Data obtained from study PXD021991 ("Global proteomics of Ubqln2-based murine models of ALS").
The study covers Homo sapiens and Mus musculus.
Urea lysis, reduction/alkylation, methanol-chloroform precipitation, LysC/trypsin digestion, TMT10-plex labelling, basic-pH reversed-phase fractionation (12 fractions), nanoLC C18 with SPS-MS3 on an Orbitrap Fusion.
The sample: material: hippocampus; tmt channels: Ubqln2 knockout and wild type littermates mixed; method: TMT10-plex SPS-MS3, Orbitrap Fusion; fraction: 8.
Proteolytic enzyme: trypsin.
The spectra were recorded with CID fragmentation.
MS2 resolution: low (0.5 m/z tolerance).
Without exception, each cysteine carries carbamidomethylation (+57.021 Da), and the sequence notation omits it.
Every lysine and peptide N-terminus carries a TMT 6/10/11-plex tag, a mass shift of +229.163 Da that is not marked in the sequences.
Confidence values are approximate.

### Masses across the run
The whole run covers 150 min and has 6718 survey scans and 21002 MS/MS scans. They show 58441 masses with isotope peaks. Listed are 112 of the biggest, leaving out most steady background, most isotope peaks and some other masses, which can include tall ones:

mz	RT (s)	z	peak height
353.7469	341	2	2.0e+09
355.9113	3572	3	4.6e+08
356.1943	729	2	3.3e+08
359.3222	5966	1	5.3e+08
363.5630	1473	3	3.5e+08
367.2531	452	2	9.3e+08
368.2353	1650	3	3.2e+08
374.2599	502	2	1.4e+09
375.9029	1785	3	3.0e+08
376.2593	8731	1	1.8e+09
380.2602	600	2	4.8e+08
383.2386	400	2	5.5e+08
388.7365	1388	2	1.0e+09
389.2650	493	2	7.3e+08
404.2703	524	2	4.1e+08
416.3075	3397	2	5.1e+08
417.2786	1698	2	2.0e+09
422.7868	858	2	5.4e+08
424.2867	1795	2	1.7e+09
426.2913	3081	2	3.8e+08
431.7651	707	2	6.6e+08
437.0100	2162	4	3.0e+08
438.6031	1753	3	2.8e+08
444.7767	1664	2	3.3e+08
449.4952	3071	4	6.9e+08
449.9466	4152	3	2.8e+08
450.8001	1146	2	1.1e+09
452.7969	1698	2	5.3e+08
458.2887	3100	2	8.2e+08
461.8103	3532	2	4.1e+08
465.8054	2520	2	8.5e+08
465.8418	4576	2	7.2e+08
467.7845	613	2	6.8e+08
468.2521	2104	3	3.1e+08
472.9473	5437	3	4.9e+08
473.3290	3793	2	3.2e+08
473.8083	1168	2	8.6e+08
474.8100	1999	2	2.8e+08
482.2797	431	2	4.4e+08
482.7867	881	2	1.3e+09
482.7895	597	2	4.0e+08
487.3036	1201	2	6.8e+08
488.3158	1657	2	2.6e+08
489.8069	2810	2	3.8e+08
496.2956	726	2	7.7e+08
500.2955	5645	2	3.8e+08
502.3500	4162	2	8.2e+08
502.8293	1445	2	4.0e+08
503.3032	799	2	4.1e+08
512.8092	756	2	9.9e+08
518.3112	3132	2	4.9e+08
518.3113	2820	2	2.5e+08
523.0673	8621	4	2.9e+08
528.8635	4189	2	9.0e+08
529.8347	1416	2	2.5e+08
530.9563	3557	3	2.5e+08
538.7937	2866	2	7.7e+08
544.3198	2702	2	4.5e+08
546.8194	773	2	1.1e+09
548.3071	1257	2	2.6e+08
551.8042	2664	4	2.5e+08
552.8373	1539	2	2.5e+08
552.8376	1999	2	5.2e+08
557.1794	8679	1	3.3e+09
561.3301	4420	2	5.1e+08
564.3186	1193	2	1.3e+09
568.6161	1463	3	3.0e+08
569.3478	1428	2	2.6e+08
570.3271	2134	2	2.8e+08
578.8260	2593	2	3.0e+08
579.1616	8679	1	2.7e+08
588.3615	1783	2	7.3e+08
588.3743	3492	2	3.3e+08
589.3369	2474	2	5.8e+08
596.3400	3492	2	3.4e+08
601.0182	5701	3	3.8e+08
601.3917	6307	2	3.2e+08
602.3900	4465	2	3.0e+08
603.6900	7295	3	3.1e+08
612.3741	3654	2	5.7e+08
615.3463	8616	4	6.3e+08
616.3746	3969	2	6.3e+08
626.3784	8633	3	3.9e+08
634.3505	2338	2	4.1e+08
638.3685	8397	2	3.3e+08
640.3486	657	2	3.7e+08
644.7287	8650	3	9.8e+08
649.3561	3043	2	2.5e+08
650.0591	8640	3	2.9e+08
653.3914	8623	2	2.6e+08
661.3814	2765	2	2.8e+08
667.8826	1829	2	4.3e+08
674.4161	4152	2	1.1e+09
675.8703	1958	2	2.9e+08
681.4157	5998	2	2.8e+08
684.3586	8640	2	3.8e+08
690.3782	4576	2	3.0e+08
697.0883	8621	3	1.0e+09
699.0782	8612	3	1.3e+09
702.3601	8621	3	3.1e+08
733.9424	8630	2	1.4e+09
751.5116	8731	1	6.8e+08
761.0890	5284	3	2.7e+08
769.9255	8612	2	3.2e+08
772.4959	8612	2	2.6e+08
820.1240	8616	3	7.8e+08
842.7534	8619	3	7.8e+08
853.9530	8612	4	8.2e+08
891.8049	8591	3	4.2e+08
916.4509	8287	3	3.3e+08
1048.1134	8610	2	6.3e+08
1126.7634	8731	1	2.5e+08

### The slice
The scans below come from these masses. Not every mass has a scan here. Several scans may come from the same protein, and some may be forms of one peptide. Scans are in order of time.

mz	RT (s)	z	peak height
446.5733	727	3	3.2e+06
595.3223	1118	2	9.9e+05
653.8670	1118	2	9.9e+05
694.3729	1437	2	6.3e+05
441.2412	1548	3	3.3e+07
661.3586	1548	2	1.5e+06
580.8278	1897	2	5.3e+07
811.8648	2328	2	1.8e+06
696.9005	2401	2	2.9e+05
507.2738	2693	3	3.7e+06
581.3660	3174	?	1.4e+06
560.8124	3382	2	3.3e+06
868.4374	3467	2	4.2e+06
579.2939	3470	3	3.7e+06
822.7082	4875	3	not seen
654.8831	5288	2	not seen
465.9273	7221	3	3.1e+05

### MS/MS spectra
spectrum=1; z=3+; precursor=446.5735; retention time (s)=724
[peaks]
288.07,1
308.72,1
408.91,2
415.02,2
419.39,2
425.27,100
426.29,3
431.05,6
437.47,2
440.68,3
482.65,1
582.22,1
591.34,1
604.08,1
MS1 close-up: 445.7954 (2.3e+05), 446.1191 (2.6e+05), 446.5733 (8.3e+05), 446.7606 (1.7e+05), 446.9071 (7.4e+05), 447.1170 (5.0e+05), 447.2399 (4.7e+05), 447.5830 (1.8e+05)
Best match: RTEAELSM(+15.99)R (0.90)
Annotated peaks: 440.68 p-H2O+++

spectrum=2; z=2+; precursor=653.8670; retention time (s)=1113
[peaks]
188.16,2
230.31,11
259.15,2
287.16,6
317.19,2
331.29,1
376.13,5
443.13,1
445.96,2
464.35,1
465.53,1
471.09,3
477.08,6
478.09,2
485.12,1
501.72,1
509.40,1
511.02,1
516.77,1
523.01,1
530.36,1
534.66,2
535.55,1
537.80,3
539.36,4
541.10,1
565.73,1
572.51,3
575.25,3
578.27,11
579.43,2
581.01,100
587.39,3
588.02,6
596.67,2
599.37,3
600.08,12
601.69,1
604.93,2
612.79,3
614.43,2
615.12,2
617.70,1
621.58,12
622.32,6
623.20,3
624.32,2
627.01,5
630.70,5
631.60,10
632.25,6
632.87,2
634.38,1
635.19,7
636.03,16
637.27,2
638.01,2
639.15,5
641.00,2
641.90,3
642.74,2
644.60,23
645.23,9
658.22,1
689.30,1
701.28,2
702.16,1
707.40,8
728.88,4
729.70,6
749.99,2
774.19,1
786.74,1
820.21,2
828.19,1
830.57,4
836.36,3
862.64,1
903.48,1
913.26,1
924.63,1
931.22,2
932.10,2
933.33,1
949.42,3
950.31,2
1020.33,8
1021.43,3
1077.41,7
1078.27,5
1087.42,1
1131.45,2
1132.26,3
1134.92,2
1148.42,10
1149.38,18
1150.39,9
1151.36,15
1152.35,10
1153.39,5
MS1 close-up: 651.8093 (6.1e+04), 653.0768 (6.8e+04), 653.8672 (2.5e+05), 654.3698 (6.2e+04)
Best match: GPSEETTK (0.98)
Annotated peaks: 376.13 y1; 477.08 y2; 578.27 y3; 707.40 y4; 836.36 y5; 1020.33 y7; 287.16 b1; 471.09 b3; 600.08 b4; 259.15 a1; 701.28 a5; 644.60 p-H2O++; 478.09 y2 13C; 579.43 y3 13C; 1021.43 y7 13C

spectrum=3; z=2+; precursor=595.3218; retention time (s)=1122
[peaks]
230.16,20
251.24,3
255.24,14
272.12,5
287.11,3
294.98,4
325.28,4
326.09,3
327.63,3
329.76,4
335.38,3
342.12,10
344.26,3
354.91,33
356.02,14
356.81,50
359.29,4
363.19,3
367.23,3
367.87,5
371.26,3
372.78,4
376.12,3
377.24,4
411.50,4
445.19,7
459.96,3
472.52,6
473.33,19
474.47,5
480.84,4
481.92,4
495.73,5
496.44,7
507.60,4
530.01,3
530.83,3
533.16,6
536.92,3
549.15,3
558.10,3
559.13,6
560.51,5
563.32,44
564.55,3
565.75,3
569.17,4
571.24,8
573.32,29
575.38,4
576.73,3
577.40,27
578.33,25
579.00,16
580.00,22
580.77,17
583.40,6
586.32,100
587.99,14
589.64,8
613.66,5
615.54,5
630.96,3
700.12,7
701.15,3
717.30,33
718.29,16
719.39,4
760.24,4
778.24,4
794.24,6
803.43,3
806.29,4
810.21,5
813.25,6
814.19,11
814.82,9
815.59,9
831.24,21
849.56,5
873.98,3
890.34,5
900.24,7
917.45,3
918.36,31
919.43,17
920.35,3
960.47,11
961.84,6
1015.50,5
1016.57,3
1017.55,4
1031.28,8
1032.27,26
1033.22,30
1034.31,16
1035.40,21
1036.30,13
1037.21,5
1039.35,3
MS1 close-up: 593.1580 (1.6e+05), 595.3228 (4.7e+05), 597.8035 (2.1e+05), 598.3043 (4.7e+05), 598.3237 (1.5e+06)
Best match: GGEGTSLSPR (0.99)
Annotated peaks: 272.12 y2; 717.30 y7; 287.11 b1; 718.29 b6; 831.24 b7; 918.36 b8; 1015.50 b9; 342.12 y3-NH3; 445.19 a3; 586.32 p-H2O++; 719.39 b6 13C; 919.43 b8 13C; 1016.57 b9 13C

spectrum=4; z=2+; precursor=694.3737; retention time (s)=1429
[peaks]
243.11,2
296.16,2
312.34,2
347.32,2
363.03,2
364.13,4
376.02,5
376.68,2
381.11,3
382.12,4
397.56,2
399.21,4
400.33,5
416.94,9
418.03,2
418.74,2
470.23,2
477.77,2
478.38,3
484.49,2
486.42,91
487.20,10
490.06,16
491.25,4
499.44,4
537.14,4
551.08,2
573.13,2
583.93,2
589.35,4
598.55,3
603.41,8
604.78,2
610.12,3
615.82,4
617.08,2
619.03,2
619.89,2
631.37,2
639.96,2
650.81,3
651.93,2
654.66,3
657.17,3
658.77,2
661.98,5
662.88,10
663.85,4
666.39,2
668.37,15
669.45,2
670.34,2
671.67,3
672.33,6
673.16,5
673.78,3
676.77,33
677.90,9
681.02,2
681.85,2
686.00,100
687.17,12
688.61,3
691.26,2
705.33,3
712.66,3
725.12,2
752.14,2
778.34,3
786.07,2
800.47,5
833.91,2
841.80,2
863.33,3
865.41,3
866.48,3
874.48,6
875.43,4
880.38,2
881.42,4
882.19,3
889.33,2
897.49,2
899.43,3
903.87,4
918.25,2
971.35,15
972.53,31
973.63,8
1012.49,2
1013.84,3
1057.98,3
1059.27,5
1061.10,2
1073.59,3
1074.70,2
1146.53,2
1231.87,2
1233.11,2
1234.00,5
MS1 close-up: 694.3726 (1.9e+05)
Best match: VCSSHPDK (0.40) / something unlisted (0.60)
Annotated peaks: 376.02 y1; 1059.27 y7; 662.88 b4; 686.00 p-NH3++; 663.85 b4 13C

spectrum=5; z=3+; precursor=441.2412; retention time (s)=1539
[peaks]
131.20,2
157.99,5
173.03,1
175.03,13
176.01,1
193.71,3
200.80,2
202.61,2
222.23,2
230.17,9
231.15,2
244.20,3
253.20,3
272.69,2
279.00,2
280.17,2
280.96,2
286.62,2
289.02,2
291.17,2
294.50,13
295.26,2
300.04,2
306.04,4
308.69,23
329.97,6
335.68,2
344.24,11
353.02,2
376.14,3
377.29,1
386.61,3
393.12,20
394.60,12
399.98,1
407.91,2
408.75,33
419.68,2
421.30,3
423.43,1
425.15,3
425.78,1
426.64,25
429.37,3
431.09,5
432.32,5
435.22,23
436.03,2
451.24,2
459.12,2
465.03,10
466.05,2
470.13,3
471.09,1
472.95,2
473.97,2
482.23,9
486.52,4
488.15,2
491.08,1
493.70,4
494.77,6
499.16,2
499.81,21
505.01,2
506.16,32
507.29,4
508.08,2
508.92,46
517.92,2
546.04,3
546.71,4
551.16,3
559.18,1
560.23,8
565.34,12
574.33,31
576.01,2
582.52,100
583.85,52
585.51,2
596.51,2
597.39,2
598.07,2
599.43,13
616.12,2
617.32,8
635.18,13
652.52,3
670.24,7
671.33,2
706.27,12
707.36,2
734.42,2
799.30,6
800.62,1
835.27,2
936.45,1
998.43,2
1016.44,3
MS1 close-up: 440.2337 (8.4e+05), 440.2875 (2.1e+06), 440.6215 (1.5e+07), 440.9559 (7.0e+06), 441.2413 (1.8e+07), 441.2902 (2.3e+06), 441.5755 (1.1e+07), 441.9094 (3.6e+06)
Best match: RTEAELSMR (0.99)
Annotated peaks: 175.03 y1; 306.04 y2; 393.12 y3; 506.16 y4; 635.18 y5; 706.27 y6; 193.71 b1++; 308.69 b3++; 344.24 b4++; 408.75 b5++; 465.03 b6++; 1016.44 b7; 508.92 b7++; 574.33 b8++; 157.99 y1-NH3; 799.30 b5-NH3; 499.81 b7-H2O++; 565.34 b8-H2O++; 435.22 p-H2O+++; 507.29 y4 13C; 707.36 y6 13C

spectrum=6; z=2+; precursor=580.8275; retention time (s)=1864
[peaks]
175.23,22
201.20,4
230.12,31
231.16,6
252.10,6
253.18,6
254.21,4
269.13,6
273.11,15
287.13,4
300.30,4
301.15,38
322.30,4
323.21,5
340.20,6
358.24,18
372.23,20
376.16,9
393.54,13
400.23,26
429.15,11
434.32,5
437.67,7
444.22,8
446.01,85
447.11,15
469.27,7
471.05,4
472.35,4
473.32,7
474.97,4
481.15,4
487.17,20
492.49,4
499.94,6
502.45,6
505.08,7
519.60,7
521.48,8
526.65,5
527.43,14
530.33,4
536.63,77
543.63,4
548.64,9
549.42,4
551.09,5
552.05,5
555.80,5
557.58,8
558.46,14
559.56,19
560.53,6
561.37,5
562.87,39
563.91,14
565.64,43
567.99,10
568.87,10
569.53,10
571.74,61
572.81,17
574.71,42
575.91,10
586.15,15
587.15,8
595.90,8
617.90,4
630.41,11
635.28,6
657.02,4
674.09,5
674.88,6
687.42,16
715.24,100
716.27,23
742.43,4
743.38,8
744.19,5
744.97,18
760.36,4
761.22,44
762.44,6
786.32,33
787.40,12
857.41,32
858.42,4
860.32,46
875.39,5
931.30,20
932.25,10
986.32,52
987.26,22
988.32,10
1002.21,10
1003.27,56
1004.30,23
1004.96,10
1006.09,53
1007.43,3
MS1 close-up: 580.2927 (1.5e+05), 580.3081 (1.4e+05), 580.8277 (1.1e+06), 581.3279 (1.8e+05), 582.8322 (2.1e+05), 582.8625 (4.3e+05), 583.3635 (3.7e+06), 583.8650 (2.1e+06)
Best match: AVSVEAAER (0.99)
Annotated peaks: 175.23 y1; 446.01 y4; 674.09 y6; 761.22 y7; 860.32 y8; 301.15 b1; 400.23 b2; 487.17 b3; 586.15 b4; 715.24 b5; 786.32 b6; 857.41 b7; 986.32 b8; 469.27 b3-H2O; 273.11 a1; 372.23 a2; 571.74 p-H2O++; 447.11 y4 13C; 716.27 b5 13C; 787.40 b6 13C; 858.42 b7 13C; 987.26 b8 13C

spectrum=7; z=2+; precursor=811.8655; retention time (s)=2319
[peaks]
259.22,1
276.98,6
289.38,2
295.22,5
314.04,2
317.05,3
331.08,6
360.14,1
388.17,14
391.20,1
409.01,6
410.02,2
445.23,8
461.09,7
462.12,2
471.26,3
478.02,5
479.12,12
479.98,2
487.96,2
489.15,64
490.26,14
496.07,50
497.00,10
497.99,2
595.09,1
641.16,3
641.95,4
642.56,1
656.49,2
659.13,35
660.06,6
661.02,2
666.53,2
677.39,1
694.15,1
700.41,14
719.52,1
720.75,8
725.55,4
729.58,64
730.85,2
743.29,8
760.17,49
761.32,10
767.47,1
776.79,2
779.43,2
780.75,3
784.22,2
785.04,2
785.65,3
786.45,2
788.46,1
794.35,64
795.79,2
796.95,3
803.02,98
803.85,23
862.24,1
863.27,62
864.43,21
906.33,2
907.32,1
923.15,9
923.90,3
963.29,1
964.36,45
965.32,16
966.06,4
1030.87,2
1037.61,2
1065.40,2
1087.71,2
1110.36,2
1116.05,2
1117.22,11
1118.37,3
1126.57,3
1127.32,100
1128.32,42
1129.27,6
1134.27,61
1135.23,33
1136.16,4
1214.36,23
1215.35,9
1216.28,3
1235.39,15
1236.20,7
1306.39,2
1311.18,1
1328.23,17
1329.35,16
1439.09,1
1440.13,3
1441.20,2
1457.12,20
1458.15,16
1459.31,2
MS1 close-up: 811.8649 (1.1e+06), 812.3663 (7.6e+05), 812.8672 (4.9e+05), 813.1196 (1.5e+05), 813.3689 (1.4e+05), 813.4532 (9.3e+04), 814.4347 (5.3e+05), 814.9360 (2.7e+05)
Best match: SATPNYTYSNEM(+15.99) (0.99)
Annotated peaks: 409.01 y3; 496.07 y4; 659.13 y5; 760.17 y6; 923.15 y7; 1134.27 y9; 1235.39 y10; 1306.39 y11; 317.05 b1; 388.17 b2; 489.15 b3; 700.41 b5; 863.27 b6; 964.36 b7; 1127.32 b8; 1214.36 b9; 276.98 y2-H2O; 478.02 y4-H2O; 479.12 y4-NH3; 641.16 y5-H2O; 1117.22 y9-NH3; 471.26 b3-H2O; 461.09 a3; 803.02 p-H2O++; 410.02 y3 13C; 479.98 y4-NH3 13C; 490.26 b3 13C; 497.00 y4 13C; 660.06 y5 13C; 761.32 y6 13C; 864.43 b6 13C; 965.32 b7 13C; 1118.37 y9-NH3 13C; 1128.32 b8 13C; 1135.23 y9 13C; 1215.35 b9 13C; 1236.20 y10 13C

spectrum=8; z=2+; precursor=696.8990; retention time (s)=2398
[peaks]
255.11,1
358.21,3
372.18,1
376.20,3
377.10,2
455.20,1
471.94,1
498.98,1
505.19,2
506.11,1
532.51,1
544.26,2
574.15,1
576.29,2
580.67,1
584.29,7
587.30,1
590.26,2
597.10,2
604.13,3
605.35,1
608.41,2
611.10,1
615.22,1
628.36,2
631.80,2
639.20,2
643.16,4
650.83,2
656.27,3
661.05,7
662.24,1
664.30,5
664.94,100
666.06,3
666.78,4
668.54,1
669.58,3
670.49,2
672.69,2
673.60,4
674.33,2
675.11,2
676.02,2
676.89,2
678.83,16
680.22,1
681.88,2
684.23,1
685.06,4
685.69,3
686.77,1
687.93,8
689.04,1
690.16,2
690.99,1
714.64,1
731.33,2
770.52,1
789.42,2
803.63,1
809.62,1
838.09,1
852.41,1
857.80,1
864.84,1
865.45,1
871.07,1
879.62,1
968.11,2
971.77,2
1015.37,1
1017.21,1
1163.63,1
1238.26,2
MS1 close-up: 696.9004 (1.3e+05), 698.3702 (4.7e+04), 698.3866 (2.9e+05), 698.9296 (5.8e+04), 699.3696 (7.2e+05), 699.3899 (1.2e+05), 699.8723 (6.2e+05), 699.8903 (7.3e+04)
Best match: M(+15.99)LNGAGLDK (0.40) / M(+15.99)QVANIDK (0.20) / something unlisted (0.40)
Annotated peaks for the leading candidate: 376.20 y1; 687.93 p-H2O++

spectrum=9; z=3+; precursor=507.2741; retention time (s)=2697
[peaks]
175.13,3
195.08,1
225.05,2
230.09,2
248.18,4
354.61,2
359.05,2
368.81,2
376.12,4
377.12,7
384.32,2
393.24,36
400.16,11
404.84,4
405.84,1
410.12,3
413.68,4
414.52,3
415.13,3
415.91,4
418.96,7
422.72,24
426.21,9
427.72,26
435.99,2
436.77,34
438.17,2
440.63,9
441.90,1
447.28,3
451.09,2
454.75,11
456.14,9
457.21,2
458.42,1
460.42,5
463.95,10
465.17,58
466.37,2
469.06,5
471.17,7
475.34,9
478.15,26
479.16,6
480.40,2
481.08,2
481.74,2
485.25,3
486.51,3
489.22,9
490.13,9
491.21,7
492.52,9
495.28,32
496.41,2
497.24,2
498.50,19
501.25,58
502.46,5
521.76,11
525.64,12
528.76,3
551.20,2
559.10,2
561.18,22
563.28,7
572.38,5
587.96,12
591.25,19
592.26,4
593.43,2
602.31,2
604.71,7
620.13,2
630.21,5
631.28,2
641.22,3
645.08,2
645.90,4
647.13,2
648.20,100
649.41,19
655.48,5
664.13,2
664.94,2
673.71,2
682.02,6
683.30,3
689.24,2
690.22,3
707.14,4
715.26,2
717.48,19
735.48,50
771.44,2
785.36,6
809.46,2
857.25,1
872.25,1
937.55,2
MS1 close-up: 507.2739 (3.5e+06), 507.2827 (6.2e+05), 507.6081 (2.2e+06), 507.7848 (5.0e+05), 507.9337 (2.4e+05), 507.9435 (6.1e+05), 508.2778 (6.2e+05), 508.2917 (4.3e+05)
Best match: SFPSSHGLTTTR (0.99)
Annotated peaks: 175.13 y1; 377.12 y3; 478.15 y4; 591.25 y5; 785.36 y7; 393.24 y7++; 528.76 y10++; 561.18 b3; 465.17 b7++; 521.76 b8++; 359.05 y3-H2O; 456.14 b7-H2O++; 427.72 b6-H2O++ or y8-H2O++; 436.77 y8++ or b6++; 648.20 y6 or b4; 501.25 p-H2O+++; 479.16 y4 13C; 592.26 y5 13C

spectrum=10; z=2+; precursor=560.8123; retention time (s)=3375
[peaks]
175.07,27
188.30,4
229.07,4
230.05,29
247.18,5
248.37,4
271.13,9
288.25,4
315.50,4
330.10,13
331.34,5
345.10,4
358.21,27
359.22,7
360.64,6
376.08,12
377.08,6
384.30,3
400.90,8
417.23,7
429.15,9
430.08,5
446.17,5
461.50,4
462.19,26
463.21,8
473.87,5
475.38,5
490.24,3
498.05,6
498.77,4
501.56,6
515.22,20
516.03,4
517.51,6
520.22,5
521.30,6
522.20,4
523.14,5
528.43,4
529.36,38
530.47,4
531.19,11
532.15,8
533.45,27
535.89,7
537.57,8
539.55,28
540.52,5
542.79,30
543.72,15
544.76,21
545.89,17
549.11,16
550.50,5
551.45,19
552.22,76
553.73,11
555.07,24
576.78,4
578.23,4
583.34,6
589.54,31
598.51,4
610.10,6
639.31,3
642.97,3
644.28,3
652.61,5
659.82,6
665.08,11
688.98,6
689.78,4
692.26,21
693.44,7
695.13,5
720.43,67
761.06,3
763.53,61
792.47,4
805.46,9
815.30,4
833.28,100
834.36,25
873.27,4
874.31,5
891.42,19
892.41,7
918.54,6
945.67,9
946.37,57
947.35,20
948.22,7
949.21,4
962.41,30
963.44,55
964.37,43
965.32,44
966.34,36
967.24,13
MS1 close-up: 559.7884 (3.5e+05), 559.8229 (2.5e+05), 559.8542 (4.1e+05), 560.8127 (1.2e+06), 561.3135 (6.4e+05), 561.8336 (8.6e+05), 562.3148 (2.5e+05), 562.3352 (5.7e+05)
Best match: QACMLIR (0.98)
Annotated peaks: 175.07 y1; 288.25 y2; 692.26 y5; 763.53 y6; 358.21 b1; 429.15 b2; 589.54 b3; 720.43 b4; 833.28 b5; 946.37 b6; 271.13 y2-NH3; 384.30 y3-NH3; 515.22 y4-NH3; 815.30 b5-H2O; 330.10 a1; 359.22 b1 13C; 516.03 y4-NH3 13C; 693.44 y5 13C; 834.36 b5 13C; 947.35 b6 13C

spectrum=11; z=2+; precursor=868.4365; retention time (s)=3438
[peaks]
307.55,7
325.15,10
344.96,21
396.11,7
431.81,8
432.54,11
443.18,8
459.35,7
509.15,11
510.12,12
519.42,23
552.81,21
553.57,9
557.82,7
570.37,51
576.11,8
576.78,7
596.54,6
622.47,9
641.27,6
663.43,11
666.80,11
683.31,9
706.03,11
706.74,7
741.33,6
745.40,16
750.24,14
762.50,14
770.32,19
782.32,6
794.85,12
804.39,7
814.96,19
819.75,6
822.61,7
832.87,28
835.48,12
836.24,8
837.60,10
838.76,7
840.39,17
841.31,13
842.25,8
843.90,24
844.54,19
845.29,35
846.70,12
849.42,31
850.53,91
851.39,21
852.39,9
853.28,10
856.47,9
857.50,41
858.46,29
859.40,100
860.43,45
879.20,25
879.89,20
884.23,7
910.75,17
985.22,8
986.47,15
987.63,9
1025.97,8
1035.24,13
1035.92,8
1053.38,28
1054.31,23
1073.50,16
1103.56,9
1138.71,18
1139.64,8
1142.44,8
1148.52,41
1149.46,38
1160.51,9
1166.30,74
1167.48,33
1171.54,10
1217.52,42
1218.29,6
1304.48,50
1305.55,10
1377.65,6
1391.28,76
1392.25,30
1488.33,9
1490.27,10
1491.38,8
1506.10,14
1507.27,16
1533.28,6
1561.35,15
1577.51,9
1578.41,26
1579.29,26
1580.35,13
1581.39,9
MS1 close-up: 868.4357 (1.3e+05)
Best match: N(+0.98)SSGSSESSLPNLAR (0.99)
Annotated peaks: 570.37 y5; 683.31 y6; 770.32 y7; 857.50 y8; 986.47 y9; 1073.50 y10; 1160.51 y11; 1217.52 y12; 1304.48 y13; 1391.28 y14; 344.96 b1; 576.11 b4; 663.43 b5; 750.24 b6; 879.20 b7; 1053.38 b9; 1166.30 b10; 1377.65 b12; 840.39 y8-NH3; 1142.44 y11-H2O; 1035.24 b9-H2O; 1148.52 b10-H2O; 859.40 p-H2O++; 858.46 y8 13C; 987.63 y9 13C; 1054.31 b9 13C; 1167.48 b10 13C; 1305.55 y13 13C; 1392.25 y14 13C

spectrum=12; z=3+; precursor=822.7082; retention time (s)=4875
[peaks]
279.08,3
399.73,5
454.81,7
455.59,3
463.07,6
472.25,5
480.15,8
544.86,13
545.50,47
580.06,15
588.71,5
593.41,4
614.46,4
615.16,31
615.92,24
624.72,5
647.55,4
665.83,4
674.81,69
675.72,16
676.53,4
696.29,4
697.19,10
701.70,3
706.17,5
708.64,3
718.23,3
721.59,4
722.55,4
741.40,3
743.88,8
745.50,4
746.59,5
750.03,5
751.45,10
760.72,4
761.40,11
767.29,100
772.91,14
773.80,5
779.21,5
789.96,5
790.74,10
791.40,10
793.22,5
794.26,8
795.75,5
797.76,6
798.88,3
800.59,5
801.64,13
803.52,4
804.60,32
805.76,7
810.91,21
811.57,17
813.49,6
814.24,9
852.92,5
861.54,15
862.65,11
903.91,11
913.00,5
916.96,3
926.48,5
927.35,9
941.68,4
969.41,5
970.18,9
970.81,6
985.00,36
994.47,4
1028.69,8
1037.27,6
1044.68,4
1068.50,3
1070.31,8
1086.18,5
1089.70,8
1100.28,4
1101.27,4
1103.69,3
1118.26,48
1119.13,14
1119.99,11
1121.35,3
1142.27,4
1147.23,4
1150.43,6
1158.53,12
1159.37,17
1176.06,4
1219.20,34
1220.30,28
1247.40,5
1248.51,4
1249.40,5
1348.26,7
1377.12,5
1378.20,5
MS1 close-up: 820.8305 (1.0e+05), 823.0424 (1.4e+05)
Best match: NQPQTQYSATPNYTYSNEM (0.90)
Annotated peaks: 279.08 y2; 480.15 y4; 1118.26 y9; 1219.20 y10; 472.25 b2; 697.19 b4; 926.48 b6; 1089.70 b7; 545.50 b7++; 674.81 b10++; 1159.37 b18++; 1158.53 b8-H2O; 615.16 b9-H2O++; 985.00 b15-H2O++; 1028.69 b16-H2O++; 1119.13 y9 13C; 1220.30 y10 13C

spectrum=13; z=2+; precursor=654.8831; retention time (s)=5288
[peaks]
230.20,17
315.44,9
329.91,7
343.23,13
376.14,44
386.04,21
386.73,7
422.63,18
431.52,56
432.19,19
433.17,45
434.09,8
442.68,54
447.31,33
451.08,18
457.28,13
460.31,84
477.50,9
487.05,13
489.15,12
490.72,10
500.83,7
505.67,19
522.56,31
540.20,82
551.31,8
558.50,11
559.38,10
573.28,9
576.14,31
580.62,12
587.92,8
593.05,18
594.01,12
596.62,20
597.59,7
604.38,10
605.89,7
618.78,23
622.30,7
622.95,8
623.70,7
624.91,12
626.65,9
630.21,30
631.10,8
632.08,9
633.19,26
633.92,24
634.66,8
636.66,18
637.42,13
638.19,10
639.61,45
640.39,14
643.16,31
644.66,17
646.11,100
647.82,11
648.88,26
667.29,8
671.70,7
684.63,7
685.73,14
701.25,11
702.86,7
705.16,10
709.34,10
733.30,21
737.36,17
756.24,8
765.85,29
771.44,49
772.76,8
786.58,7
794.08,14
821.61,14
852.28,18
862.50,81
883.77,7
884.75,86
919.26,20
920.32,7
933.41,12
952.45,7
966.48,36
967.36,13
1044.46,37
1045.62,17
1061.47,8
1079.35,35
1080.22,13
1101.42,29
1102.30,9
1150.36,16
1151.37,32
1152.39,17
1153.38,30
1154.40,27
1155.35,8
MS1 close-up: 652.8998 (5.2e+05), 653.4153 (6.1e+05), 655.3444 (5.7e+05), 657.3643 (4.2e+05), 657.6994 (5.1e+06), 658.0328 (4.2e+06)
Best match: LNFEEAK (0.98)
Annotated peaks: 376.14 y1; 447.31 y2; 576.14 y3; 852.28 y5; 966.48 y6; 343.23 b1; 457.28 b2; 604.38 b3; 733.30 b4; 862.50 b5; 933.41 b6; 646.11 p-H2O++; 967.36 y6 13C

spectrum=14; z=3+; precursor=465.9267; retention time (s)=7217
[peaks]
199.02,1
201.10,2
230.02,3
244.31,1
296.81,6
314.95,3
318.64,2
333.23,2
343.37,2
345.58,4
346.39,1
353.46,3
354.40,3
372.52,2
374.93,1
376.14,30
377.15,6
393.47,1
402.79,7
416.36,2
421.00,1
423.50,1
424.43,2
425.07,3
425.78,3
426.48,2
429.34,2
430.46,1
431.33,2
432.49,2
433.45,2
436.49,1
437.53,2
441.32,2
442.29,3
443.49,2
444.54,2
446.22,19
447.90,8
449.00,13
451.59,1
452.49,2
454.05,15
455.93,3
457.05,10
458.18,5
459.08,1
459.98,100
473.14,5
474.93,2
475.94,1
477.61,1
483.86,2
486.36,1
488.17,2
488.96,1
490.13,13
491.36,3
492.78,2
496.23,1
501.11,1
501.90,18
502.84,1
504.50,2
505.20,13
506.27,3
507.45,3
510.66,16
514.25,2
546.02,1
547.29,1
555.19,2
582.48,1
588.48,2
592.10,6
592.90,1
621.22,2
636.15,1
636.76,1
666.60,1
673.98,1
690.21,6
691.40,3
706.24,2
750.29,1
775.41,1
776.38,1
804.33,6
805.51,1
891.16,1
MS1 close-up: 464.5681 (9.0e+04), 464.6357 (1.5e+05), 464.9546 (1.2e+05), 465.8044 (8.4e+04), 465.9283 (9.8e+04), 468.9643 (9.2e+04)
Best match: M(+15.99)QSLWEK (0.55) / something unlisted (0.45)
Annotated peaks: 376.14 y1; 804.33 y4; 402.79 y4++; 592.10 b3; 446.22 y5++ or b5++; 501.90 b6-H2O++ or y6-NH3++; 505.20 y2 or b2; 510.66 b6++ or y6++; 459.98 p-H2O+++; 805.51 y4 13C

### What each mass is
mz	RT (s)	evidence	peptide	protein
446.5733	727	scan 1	RTEAELSM(+15.99)R	Srcin1
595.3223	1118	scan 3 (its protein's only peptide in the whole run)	GGEGTSLSPR	Arhgef40 (rests on one peptide)
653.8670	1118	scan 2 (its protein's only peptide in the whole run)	GPSEETTK	Igfbp6 (rests on one peptide)
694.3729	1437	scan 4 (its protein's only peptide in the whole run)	VCSSHPDK (only a guess)	Actl11, if the peptide is right (rests on one peptide)
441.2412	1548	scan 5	RTEAELSMR	Srcin1
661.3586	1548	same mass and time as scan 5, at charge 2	RTEAELSMR	Srcin1
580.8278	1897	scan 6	AVSVEAAER	Srcin1
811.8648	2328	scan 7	SATPNYTYSNEM(+15.99)	Scamp5
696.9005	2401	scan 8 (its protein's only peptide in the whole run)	M(+15.99)LNGAGLDK (only a guess)	ATP8A2, if the peptide is right (rests on one peptide)
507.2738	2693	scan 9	SFPSSHGLTTTR	Srcin1
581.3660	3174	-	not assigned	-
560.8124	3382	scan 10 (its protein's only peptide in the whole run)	QACMLIR	Armc6 (rests on one peptide)
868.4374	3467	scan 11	N(+0.98)SSGSSESSLPNLAR	Aak1
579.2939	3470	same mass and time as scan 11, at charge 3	N(+0.98)SSGSSESSLPNLAR	Aak1
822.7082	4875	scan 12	NQPQTQYSATPNYTYSNEM	Scamp5
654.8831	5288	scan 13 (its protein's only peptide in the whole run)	LNFEEAK	Layn (rests on one peptide)
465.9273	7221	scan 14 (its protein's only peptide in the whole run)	M(+15.99)QSLWEK (uncertain)	TRIM51 (or a close relative), if the peptide is right (rests on one peptide)

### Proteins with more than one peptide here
- Scans 1, 5, 6 and 9: 3 peptides of SRC kinase signaling inhibitor 1 (Srcin1, A0A571BDG0). These scans cover residues 689-697, 906-914 and 1013-1024 of its 1225 residues.
- Scans 7 and 12: 2 peptides of Secretory carrier-associated membrane protein 5 (Scamp5, Q9JKD3). These scans cover residues 217-235 of its 235 residues.